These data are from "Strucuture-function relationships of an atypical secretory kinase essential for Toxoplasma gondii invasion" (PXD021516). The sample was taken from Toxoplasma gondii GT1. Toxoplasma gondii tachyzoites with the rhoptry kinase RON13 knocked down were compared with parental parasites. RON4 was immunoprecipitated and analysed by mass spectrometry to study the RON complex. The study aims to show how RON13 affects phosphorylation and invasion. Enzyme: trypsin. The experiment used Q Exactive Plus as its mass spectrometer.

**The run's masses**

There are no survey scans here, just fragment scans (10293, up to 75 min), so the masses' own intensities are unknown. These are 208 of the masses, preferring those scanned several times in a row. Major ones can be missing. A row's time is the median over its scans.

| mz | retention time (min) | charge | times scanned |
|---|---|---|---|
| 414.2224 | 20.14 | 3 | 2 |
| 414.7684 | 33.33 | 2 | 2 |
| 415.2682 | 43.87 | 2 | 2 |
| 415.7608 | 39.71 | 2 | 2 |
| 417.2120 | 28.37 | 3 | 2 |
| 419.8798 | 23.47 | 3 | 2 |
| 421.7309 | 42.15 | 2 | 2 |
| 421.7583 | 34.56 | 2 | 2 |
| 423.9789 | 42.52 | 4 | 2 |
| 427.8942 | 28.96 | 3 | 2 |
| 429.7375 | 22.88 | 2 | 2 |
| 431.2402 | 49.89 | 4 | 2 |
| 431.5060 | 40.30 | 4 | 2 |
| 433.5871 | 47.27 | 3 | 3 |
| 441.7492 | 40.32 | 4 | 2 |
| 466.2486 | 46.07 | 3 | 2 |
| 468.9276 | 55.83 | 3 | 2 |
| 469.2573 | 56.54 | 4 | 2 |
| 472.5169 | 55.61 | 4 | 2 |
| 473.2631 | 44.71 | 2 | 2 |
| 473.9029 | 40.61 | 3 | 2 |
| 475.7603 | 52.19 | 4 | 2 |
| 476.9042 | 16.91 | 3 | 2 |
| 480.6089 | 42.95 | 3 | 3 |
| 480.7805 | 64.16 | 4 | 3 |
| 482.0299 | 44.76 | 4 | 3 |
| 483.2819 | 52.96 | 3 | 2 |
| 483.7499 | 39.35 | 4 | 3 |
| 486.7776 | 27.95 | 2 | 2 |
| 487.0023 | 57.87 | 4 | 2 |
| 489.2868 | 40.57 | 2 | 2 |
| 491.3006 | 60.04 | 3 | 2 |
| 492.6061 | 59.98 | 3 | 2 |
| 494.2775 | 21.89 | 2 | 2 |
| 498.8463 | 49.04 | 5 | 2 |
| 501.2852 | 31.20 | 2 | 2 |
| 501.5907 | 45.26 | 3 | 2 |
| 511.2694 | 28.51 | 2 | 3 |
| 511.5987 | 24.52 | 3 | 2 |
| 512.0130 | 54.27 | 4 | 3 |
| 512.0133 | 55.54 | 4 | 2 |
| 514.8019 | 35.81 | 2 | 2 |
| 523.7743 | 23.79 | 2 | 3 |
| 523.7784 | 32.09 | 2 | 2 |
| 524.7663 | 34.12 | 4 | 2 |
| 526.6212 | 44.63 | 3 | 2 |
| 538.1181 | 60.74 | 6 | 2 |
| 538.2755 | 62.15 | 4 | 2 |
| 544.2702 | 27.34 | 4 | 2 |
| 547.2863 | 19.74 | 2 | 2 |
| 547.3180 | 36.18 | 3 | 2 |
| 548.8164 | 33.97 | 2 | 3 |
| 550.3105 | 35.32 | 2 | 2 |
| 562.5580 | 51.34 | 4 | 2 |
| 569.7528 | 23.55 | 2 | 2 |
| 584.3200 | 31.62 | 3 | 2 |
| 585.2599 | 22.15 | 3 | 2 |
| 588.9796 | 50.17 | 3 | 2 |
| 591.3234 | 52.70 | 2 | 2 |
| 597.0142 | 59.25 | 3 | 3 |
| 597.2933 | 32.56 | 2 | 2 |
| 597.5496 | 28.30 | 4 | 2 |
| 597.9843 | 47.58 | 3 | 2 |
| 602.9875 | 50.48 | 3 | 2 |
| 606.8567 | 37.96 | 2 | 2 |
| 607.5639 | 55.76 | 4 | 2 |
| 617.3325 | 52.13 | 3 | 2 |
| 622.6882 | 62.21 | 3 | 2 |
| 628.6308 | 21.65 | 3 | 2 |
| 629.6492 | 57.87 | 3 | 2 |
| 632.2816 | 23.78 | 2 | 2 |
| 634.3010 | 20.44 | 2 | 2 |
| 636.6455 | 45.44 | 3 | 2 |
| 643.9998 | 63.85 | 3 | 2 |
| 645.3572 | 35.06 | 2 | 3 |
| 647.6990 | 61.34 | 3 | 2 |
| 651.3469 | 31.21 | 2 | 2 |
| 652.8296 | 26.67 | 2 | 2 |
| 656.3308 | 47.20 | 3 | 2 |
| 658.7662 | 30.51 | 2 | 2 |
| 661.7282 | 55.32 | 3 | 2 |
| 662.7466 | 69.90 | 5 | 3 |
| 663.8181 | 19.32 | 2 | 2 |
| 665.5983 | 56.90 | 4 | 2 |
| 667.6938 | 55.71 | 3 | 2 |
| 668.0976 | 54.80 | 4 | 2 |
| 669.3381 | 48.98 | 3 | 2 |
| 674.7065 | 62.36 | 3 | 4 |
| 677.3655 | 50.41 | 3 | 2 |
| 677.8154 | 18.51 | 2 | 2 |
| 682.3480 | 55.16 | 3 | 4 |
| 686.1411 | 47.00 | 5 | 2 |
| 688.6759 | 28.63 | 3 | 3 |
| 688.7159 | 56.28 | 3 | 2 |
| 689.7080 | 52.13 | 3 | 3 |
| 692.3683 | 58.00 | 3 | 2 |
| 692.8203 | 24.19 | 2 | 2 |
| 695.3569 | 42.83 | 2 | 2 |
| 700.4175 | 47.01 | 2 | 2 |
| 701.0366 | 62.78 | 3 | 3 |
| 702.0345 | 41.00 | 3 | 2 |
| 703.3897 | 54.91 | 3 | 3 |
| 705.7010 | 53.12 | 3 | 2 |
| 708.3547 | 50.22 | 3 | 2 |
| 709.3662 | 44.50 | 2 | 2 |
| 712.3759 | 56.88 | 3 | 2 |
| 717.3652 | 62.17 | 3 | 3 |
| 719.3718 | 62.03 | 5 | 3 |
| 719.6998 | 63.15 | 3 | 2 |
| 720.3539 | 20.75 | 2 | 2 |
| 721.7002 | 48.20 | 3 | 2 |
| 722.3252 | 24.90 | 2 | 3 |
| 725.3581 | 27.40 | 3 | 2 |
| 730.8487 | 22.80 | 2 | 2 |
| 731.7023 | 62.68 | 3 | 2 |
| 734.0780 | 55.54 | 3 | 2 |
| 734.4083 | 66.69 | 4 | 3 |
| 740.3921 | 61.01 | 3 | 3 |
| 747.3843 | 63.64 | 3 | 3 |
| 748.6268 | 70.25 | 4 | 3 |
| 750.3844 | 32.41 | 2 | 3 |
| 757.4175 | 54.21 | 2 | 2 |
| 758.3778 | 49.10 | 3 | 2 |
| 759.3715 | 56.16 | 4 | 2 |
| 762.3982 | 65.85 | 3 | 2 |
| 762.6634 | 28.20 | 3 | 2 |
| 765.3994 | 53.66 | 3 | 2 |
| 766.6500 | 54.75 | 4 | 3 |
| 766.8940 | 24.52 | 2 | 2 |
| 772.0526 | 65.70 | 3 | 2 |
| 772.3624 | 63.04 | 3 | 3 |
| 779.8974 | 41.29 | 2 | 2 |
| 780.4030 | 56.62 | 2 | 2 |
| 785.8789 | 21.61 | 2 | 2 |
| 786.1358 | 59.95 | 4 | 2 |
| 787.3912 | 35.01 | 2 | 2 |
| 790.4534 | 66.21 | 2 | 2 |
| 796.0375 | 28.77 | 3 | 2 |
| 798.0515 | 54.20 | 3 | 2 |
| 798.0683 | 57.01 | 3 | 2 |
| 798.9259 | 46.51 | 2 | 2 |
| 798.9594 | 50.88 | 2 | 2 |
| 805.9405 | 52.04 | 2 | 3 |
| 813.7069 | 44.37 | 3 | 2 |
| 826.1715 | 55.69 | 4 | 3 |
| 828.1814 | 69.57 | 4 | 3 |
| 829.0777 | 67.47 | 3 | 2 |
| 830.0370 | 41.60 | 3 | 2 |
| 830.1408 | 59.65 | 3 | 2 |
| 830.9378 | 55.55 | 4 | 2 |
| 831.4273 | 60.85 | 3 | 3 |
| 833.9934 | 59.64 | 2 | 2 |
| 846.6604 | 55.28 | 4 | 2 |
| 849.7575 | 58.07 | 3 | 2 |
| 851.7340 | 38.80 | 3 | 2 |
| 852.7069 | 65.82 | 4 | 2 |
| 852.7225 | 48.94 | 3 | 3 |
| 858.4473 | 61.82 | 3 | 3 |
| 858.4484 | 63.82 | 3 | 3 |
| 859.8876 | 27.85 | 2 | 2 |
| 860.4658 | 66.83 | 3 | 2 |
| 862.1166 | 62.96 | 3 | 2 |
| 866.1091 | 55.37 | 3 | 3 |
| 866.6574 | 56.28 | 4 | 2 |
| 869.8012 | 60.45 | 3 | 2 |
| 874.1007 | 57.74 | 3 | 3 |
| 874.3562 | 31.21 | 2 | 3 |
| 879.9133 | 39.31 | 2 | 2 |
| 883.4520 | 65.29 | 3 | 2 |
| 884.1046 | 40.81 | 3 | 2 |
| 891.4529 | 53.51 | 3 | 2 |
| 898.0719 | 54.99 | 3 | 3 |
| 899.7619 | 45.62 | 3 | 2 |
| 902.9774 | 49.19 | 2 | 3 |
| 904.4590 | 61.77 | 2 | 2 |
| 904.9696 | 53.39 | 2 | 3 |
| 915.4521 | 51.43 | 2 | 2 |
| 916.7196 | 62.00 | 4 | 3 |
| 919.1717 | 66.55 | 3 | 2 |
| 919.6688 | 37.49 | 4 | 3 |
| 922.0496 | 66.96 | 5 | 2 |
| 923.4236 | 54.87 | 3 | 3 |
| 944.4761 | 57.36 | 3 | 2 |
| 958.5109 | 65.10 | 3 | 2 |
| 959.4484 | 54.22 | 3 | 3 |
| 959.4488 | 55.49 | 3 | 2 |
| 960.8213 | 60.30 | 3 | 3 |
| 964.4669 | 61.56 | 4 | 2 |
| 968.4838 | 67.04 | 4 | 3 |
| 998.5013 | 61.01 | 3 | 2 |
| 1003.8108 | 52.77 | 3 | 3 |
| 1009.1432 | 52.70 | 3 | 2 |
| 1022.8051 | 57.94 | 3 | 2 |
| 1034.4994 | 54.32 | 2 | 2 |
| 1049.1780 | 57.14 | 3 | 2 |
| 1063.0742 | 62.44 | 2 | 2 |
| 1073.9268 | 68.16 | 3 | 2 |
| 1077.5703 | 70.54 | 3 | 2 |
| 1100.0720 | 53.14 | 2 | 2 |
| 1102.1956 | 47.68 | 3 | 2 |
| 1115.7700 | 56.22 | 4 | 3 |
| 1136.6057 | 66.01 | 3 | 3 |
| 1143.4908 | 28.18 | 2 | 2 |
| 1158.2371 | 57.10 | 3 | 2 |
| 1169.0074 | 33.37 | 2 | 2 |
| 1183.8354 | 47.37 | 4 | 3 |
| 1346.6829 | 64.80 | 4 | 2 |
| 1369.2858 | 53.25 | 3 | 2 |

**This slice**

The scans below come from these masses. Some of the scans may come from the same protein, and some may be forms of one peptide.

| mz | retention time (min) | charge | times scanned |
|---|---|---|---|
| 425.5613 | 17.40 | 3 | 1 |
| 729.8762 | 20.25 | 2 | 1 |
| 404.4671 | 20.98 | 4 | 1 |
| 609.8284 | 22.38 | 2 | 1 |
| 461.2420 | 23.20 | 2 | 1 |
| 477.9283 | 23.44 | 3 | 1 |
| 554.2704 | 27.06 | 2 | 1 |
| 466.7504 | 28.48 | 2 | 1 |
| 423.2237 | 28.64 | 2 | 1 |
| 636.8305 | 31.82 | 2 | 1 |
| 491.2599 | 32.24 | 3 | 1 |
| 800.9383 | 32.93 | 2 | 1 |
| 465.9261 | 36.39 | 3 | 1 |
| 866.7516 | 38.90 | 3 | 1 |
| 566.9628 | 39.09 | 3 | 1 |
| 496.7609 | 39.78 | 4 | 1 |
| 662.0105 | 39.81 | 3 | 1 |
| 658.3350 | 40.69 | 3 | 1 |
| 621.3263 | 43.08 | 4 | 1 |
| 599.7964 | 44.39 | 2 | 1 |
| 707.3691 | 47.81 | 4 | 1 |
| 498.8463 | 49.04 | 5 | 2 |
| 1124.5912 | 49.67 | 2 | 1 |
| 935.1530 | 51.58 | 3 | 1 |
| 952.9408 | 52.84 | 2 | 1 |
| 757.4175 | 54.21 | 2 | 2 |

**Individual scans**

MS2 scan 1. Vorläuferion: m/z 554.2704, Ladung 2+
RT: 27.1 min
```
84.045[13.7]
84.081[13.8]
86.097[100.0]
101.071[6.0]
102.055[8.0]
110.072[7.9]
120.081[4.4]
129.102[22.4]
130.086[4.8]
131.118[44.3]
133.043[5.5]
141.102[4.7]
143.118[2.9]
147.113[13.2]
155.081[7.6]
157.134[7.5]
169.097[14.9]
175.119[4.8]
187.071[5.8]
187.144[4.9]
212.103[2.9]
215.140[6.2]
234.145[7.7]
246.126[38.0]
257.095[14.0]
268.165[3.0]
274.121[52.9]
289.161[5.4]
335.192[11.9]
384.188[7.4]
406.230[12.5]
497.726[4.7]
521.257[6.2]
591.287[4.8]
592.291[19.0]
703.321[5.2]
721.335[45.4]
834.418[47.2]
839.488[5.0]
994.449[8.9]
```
Putative peptide: LC[Carbamidomethyl]IEADATSK (high)
Peak labels: y1+ 147.113; y2+ 234.145; y3+ 335.192; y4+ 406.230; y5+ 521.257; y6+ 592.291; y7+ 721.335; y8+ 834.418; y9+ 994.449; y9++ 497.726; b2+ 274.121; y1-H2O+ 129.102; y1-NH3+ 130.086; y7-H2O+ 703.321; a2+ 246.126; int AD 187.071; imm(E-H2O) 84.045; imm(K-NH3) 84.081; imm(L/I) 86.097; imm(E) 102.055; imm(C(cam)) 133.043

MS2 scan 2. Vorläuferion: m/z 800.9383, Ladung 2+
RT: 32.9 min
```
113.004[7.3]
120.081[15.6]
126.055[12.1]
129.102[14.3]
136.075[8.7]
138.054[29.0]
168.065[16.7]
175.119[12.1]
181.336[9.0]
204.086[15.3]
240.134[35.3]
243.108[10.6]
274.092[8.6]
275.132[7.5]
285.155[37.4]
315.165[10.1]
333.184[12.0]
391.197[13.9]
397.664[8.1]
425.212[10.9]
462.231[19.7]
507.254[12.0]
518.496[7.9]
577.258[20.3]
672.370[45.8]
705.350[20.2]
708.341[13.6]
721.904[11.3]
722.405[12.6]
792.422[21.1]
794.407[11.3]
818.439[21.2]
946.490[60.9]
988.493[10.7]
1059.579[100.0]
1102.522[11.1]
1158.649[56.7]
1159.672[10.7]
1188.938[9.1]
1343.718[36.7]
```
Putative peptide: GTVGQVIQLKDETGR (high)
Peak labels: y1+ 175.119; y3+ 333.184; y4+ 462.231; y5+ 577.258; y6+ 705.350; y7+ 818.439; y8+ 946.490; y9+ 1059.579; y10+ 1158.649; y12+ 1343.718; y12++ 672.370; y13++ 721.904; b4+ 315.165; b3-H2O+ 240.134; b5-H2O+ 425.212; parent-NH3++ 792.422; int VGQ 285.155; y13++ isotope 722.405

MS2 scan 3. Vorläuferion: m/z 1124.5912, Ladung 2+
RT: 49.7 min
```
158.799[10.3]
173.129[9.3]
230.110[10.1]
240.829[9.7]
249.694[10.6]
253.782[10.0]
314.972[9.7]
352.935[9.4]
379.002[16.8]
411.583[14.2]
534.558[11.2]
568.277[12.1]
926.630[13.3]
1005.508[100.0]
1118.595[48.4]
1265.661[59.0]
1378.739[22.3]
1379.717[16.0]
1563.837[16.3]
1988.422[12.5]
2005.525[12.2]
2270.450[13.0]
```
Putative peptide: VATVDAGANALFIGGGGLNGQFAK (low)
Peak labels: y11+ 1005.508; y12+ 1118.595; y13+ 1265.661; y14+ 1378.739; y16+ 1563.837

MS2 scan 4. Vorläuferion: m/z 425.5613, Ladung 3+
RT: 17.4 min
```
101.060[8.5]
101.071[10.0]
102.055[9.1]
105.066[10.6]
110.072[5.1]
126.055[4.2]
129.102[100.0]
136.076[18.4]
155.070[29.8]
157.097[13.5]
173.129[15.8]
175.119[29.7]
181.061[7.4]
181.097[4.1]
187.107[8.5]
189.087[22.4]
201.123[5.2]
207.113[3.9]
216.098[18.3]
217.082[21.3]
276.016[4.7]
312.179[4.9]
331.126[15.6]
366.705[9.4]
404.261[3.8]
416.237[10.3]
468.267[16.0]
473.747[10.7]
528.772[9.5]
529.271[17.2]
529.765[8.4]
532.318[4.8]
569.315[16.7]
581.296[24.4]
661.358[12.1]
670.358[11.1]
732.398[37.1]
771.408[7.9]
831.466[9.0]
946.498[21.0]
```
Putative peptide: ISQDVAEQTKR (high)
Peak labels: y1+ 175.119; y3+ 404.261; y4+ 532.318; y5+ 661.358; y6+ 732.398; y6++ 366.705; y7+ 831.466; y7++ 416.237; y8+ 946.498; y8++ 473.747; y10++ 581.296; b2+ 201.123; y9-H2O++ 528.772; y9-NH3++ 529.271; a2+ 173.129; int SQD 331.126; imm(Q) 101.071; imm(E) 102.055

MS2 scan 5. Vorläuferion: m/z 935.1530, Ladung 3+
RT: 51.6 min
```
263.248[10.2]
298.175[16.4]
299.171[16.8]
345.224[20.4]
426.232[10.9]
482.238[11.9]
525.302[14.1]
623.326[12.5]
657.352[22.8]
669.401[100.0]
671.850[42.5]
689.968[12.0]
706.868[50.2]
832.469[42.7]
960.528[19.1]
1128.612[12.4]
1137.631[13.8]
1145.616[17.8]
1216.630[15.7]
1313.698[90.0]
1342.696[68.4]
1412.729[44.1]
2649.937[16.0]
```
Putative peptide: TTIAGVIGAAAAYNDTPAGQQYPVQGLR (fairly high)
Peak labels: y3+ 345.224; y6+ 669.401; y7+ 832.469; y8+ 960.528; y10+ 1145.616; y12+ 1313.698; y12++ 657.352; y27-H2O++ 1342.696; b3-H2O+ 298.175; b5-H2O+ 426.232; b6-H2O+ 525.302; int QGL 299.171; int PAGQQ 482.238

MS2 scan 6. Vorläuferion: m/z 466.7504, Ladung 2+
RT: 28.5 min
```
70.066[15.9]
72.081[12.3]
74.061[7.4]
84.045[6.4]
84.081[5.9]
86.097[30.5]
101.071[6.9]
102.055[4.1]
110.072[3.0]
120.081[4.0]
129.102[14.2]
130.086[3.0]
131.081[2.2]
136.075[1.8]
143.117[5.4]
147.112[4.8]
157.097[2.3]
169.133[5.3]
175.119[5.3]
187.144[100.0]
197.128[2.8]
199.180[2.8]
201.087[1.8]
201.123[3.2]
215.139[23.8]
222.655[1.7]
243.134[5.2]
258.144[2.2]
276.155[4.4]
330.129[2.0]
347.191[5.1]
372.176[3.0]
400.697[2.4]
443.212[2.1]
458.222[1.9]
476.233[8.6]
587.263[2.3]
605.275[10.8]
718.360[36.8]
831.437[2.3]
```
Putative peptide: TLLEEAEK (high)
Peak labels: y1+ 147.112; y2+ 276.155; y3+ 347.191; y4+ 476.233; y5+ 605.275; y6+ 718.360; y7+ 831.437; b2+ 215.139; y1-H2O+ 129.102; y1-NH3+ 130.086; y2-H2O+ 258.144; y4-H2O+ 458.222; y5-H2O+ 587.263; b2-H2O+ 197.128; a1+ 74.061; a2+ 187.144; int EA 201.087; int LE 243.134; int EEA 330.129; int LEE 372.176; int LEEA 443.212; imm(E-H2O) 84.045; imm(K-NH3) 84.081; imm(L/I) 86.097; imm(E) 102.055

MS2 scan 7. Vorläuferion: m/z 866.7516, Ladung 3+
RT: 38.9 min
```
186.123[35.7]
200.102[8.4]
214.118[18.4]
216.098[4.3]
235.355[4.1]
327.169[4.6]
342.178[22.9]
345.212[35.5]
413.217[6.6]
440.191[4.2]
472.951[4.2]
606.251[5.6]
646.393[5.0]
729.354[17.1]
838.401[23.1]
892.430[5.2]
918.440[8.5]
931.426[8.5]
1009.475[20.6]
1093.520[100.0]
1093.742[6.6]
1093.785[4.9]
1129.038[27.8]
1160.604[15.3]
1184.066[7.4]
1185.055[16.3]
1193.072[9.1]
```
Putative peptide: NVQAPAGVADASQEAGDVVEERTER (fairly high)
Peak labels: y15++ 838.401; y17++ 931.426; y19++ 1009.475; y21++ 1093.520; y22++ 1129.038; y23++ 1193.072; b2+ 214.118; b3+ 342.178; b4+ 413.217; y23-H2O++ 1184.066; a2+ 186.123; int QA 200.102; int SQ 216.098

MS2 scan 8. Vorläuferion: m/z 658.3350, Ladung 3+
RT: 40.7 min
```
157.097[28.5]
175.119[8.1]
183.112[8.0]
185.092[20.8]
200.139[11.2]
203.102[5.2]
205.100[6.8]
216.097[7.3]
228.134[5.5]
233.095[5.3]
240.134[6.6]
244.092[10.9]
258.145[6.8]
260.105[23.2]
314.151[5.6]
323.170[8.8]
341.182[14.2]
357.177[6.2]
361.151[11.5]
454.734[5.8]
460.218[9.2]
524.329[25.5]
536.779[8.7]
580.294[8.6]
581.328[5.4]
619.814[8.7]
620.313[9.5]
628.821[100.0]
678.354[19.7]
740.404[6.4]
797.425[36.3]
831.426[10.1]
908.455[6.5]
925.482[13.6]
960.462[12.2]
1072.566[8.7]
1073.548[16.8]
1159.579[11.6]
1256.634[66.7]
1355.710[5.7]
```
Putative peptide: GVTTMQVPSFQGTDHVIR (high)
Peak labels: y1+ 175.119; y4+ 524.329; y6+ 740.404; y7+ 797.425; y8+ 925.482; y9++ 536.779; y10+ 1159.579; y10++ 580.294; y11+ 1256.634; y11++ 628.821; y12+ 1355.710; y12++ 678.354; b2+ 157.097; b3+ 258.145; y8-NH3+ 908.455; y8-NH3++ 454.734; y11-H2O++ 619.814; y11-NH3++ 620.313; b3-H2O+ 240.134; b4-H2O+ 341.182; int PS 185.092; int QV-CO 200.139; int TT 203.102; int TM-CO 205.100; int QV 228.134; int TM 233.095; int MQ 260.105; int TMQ 361.151; int TMQV 460.218

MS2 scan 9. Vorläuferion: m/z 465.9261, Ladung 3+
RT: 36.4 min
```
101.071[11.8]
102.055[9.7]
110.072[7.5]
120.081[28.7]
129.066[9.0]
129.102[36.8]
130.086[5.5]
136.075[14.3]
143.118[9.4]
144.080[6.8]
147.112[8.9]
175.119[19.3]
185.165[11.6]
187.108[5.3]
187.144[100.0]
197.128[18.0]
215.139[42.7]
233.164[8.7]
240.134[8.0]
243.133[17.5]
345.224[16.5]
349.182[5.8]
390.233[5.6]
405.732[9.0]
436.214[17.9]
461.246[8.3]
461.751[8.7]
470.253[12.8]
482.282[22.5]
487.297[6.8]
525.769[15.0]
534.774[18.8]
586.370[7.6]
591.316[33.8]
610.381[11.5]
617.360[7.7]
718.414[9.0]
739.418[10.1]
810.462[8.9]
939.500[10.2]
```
Against scan 6, this peptide measures about 463.27 Da heavier. Shared peaks include that scan's b2+. Moved by the same mass: that scan's y1+ to 610.381 (y5+ here), y2+ to 739.418 (y6+ here), y3+ to 810.462 (y7+ here), y4+ to 939.500 (y8+ here).
Putative peptide: TLLEEAEKHGIR (high)
Peak labels: y1+ 175.119; y3+ 345.224; y4+ 482.282; y5+ 610.381; y6+ 739.418; y7+ 810.462; y7++ 405.732; y8+ 939.500; y8++ 470.253; y9++ 534.774; y10++ 591.316; b2+ 215.139; y8-H2O++ 461.246; y9-H2O++ 525.769; b2-H2O+ 197.128; a2+ 187.144; int LE 243.133; imm(E) 102.055; imm(H) 110.072; y8-H2O++ isotope 461.751

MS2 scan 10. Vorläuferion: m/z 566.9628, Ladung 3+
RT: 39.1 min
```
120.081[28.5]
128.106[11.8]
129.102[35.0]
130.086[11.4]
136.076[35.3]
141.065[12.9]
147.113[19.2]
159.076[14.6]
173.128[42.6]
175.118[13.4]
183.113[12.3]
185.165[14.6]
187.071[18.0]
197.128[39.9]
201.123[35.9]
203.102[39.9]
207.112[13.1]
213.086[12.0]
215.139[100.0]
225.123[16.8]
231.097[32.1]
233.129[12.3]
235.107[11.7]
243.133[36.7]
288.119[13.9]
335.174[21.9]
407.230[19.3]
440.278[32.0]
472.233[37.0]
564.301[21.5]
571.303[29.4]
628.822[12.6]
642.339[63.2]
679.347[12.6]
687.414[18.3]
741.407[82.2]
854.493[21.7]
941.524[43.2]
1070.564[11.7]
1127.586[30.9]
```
Putative peptide: ELVTEGESIVAVHGMK (high)
Peak labels: y1+ 147.113; y3+ 335.174; y4+ 472.233; y5+ 571.303; y6+ 642.339; y7+ 741.407; y8+ 854.493; y9+ 941.524; y10+ 1070.564; y11+ 1127.586; y11++ 564.301; y12++ 628.822; y13++ 679.347; b2+ 243.133; y1-H2O+ 129.102; y1-NH3+ 130.086; b2-H2O+ 225.123; a2+ 215.139; int EG-CO 159.076; int VT-CO 173.128; int VT-H2O 183.113; int EG 187.071; int VT 201.123; int TE-CO 203.102; int TE-H2O 213.086; int TE 231.097; int TEG 288.119

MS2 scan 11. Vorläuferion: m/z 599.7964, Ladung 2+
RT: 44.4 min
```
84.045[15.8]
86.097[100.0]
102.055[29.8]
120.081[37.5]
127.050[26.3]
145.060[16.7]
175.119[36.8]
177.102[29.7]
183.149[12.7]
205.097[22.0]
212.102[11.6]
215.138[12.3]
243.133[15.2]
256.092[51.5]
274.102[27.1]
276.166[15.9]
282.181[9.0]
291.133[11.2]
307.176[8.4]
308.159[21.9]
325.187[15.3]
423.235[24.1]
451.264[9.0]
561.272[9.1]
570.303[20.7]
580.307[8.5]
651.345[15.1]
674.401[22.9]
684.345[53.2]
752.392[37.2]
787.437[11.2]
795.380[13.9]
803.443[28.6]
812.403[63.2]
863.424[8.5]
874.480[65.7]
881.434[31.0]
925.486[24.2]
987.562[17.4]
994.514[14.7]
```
Putative peptide: GSELQNFFTR (high)
Peak labels: y1+ 175.119; y2+ 276.166; y3+ 423.235; y4+ 570.303; y5+ 684.345; y6+ 812.403; y7+ 925.486; b2+ 145.060; b3+ 274.102; y6-NH3+ 795.380; b2-H2O+ 127.050; b3-H2O+ 256.092; int EL-CO 215.138; int EL 243.133; imm(E-H2O) 84.045; imm(L/I) 86.097; imm(E) 102.055; imm(F) 120.081
Likely also present: GFLETAELYR, charge 2, m/z 599.81; its peaks: b2+ 205.097; y3+ 451.264; y4+ 580.307; y5+ 651.345; y6+ 752.392; y7+ 881.434; y8+ 994.514

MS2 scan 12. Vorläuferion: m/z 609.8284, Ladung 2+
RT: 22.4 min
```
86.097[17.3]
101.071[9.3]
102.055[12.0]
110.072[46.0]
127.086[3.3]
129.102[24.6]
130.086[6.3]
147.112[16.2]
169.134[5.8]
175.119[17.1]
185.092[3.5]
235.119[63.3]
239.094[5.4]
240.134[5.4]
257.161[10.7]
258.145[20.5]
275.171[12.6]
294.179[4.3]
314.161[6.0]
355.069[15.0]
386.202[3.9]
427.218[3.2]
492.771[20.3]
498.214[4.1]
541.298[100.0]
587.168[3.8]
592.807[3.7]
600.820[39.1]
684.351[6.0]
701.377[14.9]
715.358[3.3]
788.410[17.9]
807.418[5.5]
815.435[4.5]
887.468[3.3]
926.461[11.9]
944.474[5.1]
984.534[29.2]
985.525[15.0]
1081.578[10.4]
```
Putative peptide: HPPVSPSLEQK (high)
Peak labels: y1+ 147.112; y2+ 275.171; y6+ 701.377; y7+ 788.410; y8+ 887.468; y9+ 984.534; y9++ 492.771; y10+ 1081.578; y10++ 541.298; b2+ 235.119; b8+ 815.435; b9+ 944.474; y1-H2O+ 129.102; y1-NH3+ 130.086; y2-H2O+ 257.161; y2-NH3+ 258.145; y3-H2O+ 386.202; b3-H2O+ 314.161; b7-H2O+ 684.351; b9-H2O+ 926.461; parent-H2O++ 600.820; int SP 185.092; int PPV 294.179; int PSLE 427.218; imm(L/I) 86.097; imm(Q) 101.071; imm(E) 102.055; imm(H) 110.072

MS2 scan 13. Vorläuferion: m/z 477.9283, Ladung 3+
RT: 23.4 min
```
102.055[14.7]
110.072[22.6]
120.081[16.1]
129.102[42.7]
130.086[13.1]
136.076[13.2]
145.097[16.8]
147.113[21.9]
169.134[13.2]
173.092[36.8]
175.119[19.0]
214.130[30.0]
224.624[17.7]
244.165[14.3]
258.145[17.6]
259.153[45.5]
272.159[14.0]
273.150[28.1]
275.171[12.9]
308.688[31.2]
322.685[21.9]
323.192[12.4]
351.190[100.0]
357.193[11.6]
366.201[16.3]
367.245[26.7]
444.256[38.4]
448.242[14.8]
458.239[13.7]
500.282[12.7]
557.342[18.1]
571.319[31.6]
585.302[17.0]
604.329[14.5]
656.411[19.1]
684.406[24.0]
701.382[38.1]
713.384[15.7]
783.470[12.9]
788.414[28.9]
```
Against scan 12, the neutral mass is about 213.12 Da heavier. The peaks in common include that scan's y1+, y2+, y6+ and y7+. Moved by the same mass: that scan's b2+ to 448.242 (b4+ here).
Putative peptide: GRHPPVSPSLEQK (high)
Peak labels: y1+ 147.113; y2+ 275.171; y4++ 259.153; y5+ 604.329; y6+ 701.382; y7+ 788.414; b2+ 214.130; b3+ 351.190; b4+ 448.242; b4++ 224.624; b5++ 273.150; b6++ 322.685; b7++ 366.201; b9++ 458.239; y1-H2O+ 129.102; y1-NH3+ 130.086; y2-NH3+ 258.145; b7-H2O+ 713.384; b7-H2O++ 357.193; a3+ 323.192; imm(E) 102.055; imm(H) 110.072

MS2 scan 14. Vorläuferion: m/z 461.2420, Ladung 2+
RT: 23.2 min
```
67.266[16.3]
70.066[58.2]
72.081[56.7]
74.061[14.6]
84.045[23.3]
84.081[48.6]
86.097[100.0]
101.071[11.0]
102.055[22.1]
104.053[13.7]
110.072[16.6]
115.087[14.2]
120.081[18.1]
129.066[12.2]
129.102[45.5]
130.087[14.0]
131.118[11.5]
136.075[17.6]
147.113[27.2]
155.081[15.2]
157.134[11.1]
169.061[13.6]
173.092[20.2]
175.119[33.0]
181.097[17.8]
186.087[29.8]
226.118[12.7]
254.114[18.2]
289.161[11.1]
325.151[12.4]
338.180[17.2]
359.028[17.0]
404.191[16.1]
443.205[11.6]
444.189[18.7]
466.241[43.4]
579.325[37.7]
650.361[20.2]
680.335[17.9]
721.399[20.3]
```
Putative peptide: EAAAIQYR (high)
Peak labels: y1+ 175.119; y2+ 338.180; y3+ 466.241; y4+ 579.325; y5+ 650.361; y6+ 721.399; b3-H2O+ 254.114; b4-H2O+ 325.151; a1+ 102.055; a2+ 173.092; imm(E-H2O) 84.045; imm(L/I) 86.097; imm(Q) 101.071; imm(Y) 136.075

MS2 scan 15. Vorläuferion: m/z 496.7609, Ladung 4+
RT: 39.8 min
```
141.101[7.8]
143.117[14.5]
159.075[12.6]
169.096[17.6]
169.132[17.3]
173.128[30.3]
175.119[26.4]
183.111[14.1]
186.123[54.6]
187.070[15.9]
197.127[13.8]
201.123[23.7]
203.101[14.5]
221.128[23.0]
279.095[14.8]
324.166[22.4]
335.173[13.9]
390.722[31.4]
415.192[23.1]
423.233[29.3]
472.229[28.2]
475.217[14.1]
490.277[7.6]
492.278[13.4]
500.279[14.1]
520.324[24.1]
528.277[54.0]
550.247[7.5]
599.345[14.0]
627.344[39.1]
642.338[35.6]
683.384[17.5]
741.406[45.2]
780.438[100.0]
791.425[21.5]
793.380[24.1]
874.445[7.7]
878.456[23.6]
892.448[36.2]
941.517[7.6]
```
Relative to scan 10, this peptide measures about 285.15 Da heavier. The peaks in common include that scan's y3+, y4+, y6+, y7+ and y9+. Shifted by that mass: that scan's b2+ to 528.277 (b4+ here).
Putative peptide: ERELVTEGESIVAVHGMK (fairly high)
Peak labels: y3+ 335.173; y4+ 472.229; y6+ 642.338; y7+ 741.406; y9+ 941.517; b3+ 415.192; b4+ 528.277; b5+ 627.344; a4+ 500.279; a5+ 599.345

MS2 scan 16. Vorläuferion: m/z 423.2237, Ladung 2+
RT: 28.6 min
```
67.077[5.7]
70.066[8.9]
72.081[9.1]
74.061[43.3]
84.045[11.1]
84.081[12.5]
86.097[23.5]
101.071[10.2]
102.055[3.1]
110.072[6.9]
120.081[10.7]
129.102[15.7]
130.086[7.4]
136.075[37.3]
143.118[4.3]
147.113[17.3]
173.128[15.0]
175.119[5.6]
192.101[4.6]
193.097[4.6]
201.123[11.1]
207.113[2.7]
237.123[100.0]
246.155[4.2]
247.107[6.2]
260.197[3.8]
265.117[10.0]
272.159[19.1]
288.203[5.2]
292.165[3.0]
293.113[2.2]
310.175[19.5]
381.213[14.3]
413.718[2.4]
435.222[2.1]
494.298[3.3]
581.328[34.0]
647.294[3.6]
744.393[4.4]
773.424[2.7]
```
Putative peptide: TYSLAYK (high)
Peak labels: y1+ 147.113; y2+ 310.175; y3+ 381.213; y4+ 494.298; y5+ 581.328; y6+ 744.393; b2+ 265.117; y1-H2O+ 129.102; y1-NH3+ 130.086; y2-H2O+ 292.165; b2-H2O+ 247.107; a1+ 74.061; a2+ 237.123; int SL-CO 173.128; int SL 201.123; int SLA 272.159; int YSLA 435.222; imm(K-NH3) 84.081; imm(L/I) 86.097; imm(Y) 136.075

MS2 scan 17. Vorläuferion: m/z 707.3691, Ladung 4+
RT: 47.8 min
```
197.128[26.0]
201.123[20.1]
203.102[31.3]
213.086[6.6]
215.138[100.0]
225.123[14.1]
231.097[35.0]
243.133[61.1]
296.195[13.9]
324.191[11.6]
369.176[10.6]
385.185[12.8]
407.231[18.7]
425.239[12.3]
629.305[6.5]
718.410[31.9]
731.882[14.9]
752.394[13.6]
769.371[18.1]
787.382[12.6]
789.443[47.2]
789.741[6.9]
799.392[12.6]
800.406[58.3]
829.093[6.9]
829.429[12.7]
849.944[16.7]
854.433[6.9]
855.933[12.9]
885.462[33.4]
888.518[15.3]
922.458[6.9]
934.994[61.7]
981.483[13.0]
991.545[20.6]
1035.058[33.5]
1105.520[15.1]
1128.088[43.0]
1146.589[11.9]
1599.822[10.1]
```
Relative to scan 10, the neutral mass is about 1127.58 Da heavier. Shared peaks include scan 10's b2+. Moved by the same mass, divided by the ion's charge: scan 10's y4+ to 1599.822 (y15+ here), y11++ to 1128.088 (y22++ here).
Putative peptide: ELVTEGESIVAVHGMKEEVAGSSNLLK (high)
Peak labels: y7+ 718.410; y8+ 789.443; y9+ 888.518; y11+ 1146.589; y14++ 731.882; y15+ 1599.822; y15++ 800.406; y16++ 849.944; y17++ 885.462; y18++ 934.994; y19++ 991.545; y20++ 1035.058; y22++ 1128.088; y22+++ 752.394; y24+++ 829.093; b2+ 243.133; b6+ 629.305; b2-H2O+ 225.123; b3-H2O+ 324.191; b4-H2O+ 425.239; a2+ 215.138; int VT 201.123; int TE-CO 203.102; int TE-H2O 213.086; int TE 231.097; y24+++ isotope 829.429

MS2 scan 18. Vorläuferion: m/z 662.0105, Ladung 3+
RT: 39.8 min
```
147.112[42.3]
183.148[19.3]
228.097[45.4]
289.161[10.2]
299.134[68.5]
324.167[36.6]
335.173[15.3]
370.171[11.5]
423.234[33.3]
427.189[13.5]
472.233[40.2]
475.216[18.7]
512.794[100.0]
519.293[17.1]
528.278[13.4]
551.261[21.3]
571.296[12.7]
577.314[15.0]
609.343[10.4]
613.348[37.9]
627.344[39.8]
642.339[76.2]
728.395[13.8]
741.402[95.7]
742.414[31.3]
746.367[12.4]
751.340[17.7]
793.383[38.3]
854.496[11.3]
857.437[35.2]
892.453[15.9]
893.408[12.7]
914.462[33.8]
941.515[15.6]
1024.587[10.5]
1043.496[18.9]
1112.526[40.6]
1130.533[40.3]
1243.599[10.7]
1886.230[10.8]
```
The same neutral mass as scan 15, at another charge and at about the same time. Recurring here: scan 15's b4+, b5+, y3+, y4+, y6+, y7+ and y9+.
Putative peptide: ERELVTEGESIVAVHGMK (high)
Peak labels: y1+ 147.112; y3+ 335.173; y4+ 472.233; y5+ 571.296; y6+ 642.339; y7+ 741.402; y8+ 854.496; y9+ 941.515; b4+ 528.278; b5+ 627.344; b6+ 728.395; b7+ 857.437; b8+ 914.462; b9+ 1043.496; b10+ 1130.533; b11+ 1243.599; b5-H2O+ 609.343; b10-H2O+ 1112.526

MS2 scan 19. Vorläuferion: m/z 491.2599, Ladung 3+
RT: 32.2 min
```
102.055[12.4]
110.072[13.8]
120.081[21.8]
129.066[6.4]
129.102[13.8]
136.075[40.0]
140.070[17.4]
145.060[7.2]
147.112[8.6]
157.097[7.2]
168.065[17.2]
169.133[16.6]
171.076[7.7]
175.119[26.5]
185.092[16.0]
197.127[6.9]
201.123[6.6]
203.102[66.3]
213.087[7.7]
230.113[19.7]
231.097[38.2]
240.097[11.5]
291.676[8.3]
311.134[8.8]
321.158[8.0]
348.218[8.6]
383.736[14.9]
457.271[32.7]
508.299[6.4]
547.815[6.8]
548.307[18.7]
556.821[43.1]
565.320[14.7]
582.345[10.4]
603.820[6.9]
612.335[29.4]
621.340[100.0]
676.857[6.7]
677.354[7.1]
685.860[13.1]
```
Putative peptide: TEEQAFALGPPRR (high)
Peak labels: y1+ 175.119; y5+ 582.345; y5++ 291.676; y6++ 348.218; y7++ 383.736; y8++ 457.271; y10++ 556.821; y11++ 621.340; y12++ 685.860; b2+ 231.097; y4-NH3+ 508.299; y5-NH3+ 565.320; y10-NH3++ 548.307; y11-H2O++ 612.335; y12-H2O++ 676.857; y12-NH3++ 677.354; b2-H2O+ 213.087; a2+ 203.102; imm(E) 102.055; imm(F) 120.081

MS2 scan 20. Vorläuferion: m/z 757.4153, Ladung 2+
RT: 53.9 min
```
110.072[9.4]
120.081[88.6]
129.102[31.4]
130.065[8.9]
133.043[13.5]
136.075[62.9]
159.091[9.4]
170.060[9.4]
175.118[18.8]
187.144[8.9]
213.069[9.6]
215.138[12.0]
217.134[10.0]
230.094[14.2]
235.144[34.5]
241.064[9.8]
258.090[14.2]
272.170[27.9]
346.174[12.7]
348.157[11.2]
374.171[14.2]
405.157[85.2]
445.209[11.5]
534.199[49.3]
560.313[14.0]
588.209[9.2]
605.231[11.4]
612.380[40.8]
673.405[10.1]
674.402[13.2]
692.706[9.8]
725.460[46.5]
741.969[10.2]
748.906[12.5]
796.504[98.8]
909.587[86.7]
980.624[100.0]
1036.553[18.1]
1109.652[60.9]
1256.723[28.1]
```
Putative peptide: C[Carbamidomethyl]PFEAIAIINLPR (high)
Peak labels: y1+ 175.118; y2+ 272.170; y5+ 612.380; y6+ 725.460; y7+ 796.504; y8+ 909.587; y9+ 980.624; y10+ 1109.652; y11+ 1256.723; b2+ 258.090; b3+ 405.157; b4+ 534.199; b5+ 605.231; a1+ 133.043; a2+ 230.094; parent-NH3++ 748.906; int FEA 348.157; int PFE 374.171; int PFEA 445.209; imm(F) 120.081

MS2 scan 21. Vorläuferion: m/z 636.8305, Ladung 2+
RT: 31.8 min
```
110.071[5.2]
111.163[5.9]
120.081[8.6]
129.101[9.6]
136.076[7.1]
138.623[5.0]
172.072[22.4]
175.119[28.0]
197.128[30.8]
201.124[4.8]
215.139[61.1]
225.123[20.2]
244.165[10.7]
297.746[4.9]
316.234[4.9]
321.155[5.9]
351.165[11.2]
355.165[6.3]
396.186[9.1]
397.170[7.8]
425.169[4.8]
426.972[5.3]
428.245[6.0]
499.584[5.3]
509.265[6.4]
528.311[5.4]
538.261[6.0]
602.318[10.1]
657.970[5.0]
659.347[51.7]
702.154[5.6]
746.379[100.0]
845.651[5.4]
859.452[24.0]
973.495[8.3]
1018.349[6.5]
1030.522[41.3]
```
Putative peptide: EIGNLSGGELQR (high)
Peak labels: y1+ 175.119; y5+ 602.318; y6+ 659.347; y7+ 746.379; y8+ 859.452; y9+ 973.495; y10+ 1030.522; b2-H2O+ 225.123; b4-H2O+ 396.186; b4-NH3+ 397.170; b5-H2O+ 509.265; a2+ 215.139; int GN 172.072; int LS 201.124

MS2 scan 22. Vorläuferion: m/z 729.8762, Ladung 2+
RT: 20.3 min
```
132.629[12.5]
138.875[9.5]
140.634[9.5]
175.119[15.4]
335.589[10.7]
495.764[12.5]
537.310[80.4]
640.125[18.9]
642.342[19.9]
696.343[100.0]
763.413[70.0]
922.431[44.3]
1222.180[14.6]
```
Putative peptide: AQRPQDPEPPAPR (fairly high)
Peak labels: y1+ 175.119; y5+ 537.310; y7+ 763.413; b6+ 696.343; b8+ 922.431

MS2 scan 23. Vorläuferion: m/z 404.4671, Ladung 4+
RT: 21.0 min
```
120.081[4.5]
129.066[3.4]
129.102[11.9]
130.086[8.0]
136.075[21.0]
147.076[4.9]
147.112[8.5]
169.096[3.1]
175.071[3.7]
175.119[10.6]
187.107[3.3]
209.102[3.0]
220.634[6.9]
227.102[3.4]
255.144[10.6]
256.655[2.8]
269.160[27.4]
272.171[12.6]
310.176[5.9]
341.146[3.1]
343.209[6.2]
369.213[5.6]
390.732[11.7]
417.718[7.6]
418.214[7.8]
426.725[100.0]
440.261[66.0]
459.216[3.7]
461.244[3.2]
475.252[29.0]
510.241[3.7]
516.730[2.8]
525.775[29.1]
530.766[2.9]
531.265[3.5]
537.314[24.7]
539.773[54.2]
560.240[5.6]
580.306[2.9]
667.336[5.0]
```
Putative peptide: RAQRPQDPEPPAPR (high)
Peak labels: y1+ 175.119; y2+ 272.171; y3+ 343.209; y4+ 440.261; y4++ 220.634; y5+ 537.314; y5++ 269.160; b4++ 256.655; b6++ 369.213; b7++ 426.725; b8++ 475.252; b9++ 539.773; y2-NH3+ 255.144; b7-H2O++ 417.718; b7-NH3++ 418.214; b9-H2O++ 530.766; b9-NH3++ 531.265; int PA 169.096; int PE 227.102; int PQD 341.146

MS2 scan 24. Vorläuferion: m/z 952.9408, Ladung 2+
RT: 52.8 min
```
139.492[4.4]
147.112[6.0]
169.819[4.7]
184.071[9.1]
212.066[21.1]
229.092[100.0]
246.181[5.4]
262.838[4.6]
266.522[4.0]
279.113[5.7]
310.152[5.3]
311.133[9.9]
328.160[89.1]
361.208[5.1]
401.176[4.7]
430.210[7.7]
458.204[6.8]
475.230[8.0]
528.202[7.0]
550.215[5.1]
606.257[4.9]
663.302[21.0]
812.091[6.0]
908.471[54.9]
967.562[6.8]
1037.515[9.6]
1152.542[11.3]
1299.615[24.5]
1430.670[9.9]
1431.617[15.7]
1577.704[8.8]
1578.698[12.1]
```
Putative peptide: NNVFMFDEPSSYLDVK (high)
Peak labels: y1+ 147.112; y2+ 246.181; y3+ 361.208; y8+ 908.471; y9+ 1037.515; y10+ 1152.542; y11+ 1299.615; y12+ 1430.670; y13+ 1577.704; b2+ 229.092; b3+ 328.160; b4+ 475.230; b12+ 1431.617; b2-NH3+ 212.066; b3-H2O+ 310.152; b3-NH3+ 311.133; b4-NH3+ 458.204; int PSSYLD 663.302; y13+ isotope 1578.698

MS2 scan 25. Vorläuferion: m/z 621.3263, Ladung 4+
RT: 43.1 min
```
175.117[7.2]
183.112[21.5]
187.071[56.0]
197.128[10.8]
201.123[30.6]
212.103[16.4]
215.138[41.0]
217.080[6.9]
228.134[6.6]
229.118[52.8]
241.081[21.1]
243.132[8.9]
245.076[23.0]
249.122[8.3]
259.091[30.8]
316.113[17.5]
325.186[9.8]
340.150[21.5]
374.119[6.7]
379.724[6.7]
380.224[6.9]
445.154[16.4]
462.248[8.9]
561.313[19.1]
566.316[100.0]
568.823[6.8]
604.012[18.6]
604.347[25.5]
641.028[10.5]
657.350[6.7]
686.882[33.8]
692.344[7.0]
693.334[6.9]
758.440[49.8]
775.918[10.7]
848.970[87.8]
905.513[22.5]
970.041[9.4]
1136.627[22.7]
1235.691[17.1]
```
Putative peptide: ADEEVELPNLHVSYKPQTITAK (fairly high)
Peak labels: y7+ 758.440; y7++ 379.724; y10+ 1136.627; y10++ 568.823; y11+ 1235.691; y12++ 686.882; y15++ 848.970; y15+++ 566.316; y16++ 905.513; y16+++ 604.012; y17++ 970.041; b2+ 187.071; b3+ 316.113; b4+ 445.154; y2-NH3+ 201.123; int TI-H2O 197.128; int PN 212.103; int TI 215.138; int DE-CO 217.080; int NL 228.134; int EV 229.118; int EE-H2O 241.081; int EL 243.132; int DE 245.076; int EE 259.091; int LPN 325.186; int DEE 374.119; int PNLH 462.248; int PNLHV 561.313; y16+++ isotope 604.347

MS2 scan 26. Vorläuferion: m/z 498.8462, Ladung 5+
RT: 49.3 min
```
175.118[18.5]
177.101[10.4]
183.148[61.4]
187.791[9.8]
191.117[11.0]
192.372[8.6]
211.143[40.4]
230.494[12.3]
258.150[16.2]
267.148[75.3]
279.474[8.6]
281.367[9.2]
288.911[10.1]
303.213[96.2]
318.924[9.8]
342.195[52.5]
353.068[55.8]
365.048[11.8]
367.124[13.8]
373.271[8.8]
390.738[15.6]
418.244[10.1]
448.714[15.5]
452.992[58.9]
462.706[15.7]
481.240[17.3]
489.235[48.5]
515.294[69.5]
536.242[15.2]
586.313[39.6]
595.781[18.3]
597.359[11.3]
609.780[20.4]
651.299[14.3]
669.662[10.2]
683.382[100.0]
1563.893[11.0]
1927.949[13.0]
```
Putative peptide: FFGPSHHFGGFTPLYDPAPDKR (fairly high)
Peak labels: y1+ 175.118; y2+ 303.213; y3+ 418.244; y4+ 515.294; y4++ 258.150; y6+ 683.382; y6++ 342.195; y8++ 481.240; y10++ 586.313; b5+ 536.242; b11++ 609.780; b12-H2O++ 651.299; a2+ 267.148; int PL-CO 183.148; int PL 211.143; int PLYD 489.235

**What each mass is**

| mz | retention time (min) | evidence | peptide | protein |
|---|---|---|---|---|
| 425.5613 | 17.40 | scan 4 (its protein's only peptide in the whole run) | ISQDVAEQTKR | Uncharacterized protein (S7VRV1) (rests on one peptide) |
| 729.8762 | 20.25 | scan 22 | AQRPQDPEPPAPR | MAF1b1 |
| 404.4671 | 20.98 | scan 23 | RAQRPQDPEPPAPR | MAF1b1 |
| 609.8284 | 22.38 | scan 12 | HPPVSPSLEQK | Ubiquitin-like modifier-activating enzyme 5 (S7V2Q1) |
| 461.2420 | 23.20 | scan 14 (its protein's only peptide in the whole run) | EAAAIQYR | Uncharacterized protein (A0A125YPD3) (rests on one peptide) |
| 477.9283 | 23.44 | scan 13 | GRHPPVSPSLEQK | Ubiquitin-like modifier-activating enzyme 5 (S7V2Q1) |
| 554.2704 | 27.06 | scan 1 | LC[Carbamidomethyl]IEADATSK | Putative ATP-binding cassette sub-family E member 1 (A0A125YMA0) |
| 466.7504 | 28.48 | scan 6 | TLLEEAEK | MAF1b1 (or a close relative) |
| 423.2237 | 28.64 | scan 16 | TYSLAYK | MAF1b1 (or a close relative) |
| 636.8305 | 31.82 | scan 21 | EIGNLSGGELQR | Putative ATP-binding cassette sub-family E member 1 (A0A125YMA0) |
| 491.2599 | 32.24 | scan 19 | TEEQAFALGPPRR | MAF1b1 |
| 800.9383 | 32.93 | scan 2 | GTVGQVIQLKDETGR | Putative ATP-binding cassette sub-family E member 1 (A0A125YMA0) |
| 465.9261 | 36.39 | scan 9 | TLLEEAEKHGIR | MAF1b1 |
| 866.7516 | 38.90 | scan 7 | NVQAPAGVADASQEAGDVVEERTER | MAF1b1 (or a close relative) |
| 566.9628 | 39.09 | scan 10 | ELVTEGESIVAVHGMK | Pyruvate kinase (A0A125YPV3) |
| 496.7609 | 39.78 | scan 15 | ERELVTEGESIVAVHGMK | Pyruvate kinase (A0A125YPV3) |
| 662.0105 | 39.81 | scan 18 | ERELVTEGESIVAVHGMK | Pyruvate kinase (A0A125YPV3) |
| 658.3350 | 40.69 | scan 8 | GVTTMQVPSFQGTDHVIR | Pyruvate kinase (A0A125YPV3) |
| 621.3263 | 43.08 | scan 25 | ADEEVELPNLHVSYKPQTITAK | Putative ATP-binding cassette sub-family E member 1 (A0A125YMA0) |
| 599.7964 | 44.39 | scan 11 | GSELQNFFTR | Putative ATP-binding cassette sub-family E member 1 (A0A125YMA0) |
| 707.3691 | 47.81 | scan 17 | ELVTEGESIVAVHGMKEEVAGSSNLLK | Pyruvate kinase (A0A125YPV3) |
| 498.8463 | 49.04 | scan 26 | FFGPSHHFGGFTPLYDPAPDKR | MAF1b1 |
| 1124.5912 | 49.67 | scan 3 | VATVDAGANALFIGGGGLNGQFAK (uncertain) | MAF1b1 (or a close relative), if the peptide is right |
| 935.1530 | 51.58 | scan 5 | TTIAGVIGAAAAYNDTPAGQQYPVQGLR | MAF1b1 |
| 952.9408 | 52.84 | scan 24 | NNVFMFDEPSSYLDVK | Putative ATP-binding cassette sub-family E member 1 (A0A125YMA0) |
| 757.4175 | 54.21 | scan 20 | C[Carbamidomethyl]PFEAIAIINLPR | Putative ATP-binding cassette sub-family E member 1 (A0A125YMA0) |

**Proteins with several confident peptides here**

- Scans 1, 2, 11, 20, 21, 24 and 25: 7 peptides of Putative ATP-binding cassette sub-family E member 1 (TGGT1_216790, A0A125YMA0). These scans cover residues 48-57, 76-88, 160-169, 193-207, 224-235, 246-261 and 411-432 of its 613 residues.
- Scans 5, 6, 7, 9, 16, 19, 22, 23 and 26: 9 peptides of Mitochondrial association factor 1 form b1 (MAF1b1, A0A140H546). These scans cover residues 37-74, 120-133, 188-209, 234-245 and 346-380 of its 446 residues. 3 of the peptides could also come from a close relative. Scan 3 may belong here too.
- Scans 8, 10, 15, 17 and 18: 4 peptides of Pyruvate kinase (TGGT1_256760, A0A125YPV3). These scans cover residues 473-490 and 498-526 of its 531 residues.
- Scans 12 and 13: 2 peptides of Ubiquitin-like modifier-activating enzyme 5 (TGGT1_231940, S7V2Q1). These scans cover residues 154-166 of its 338 residues.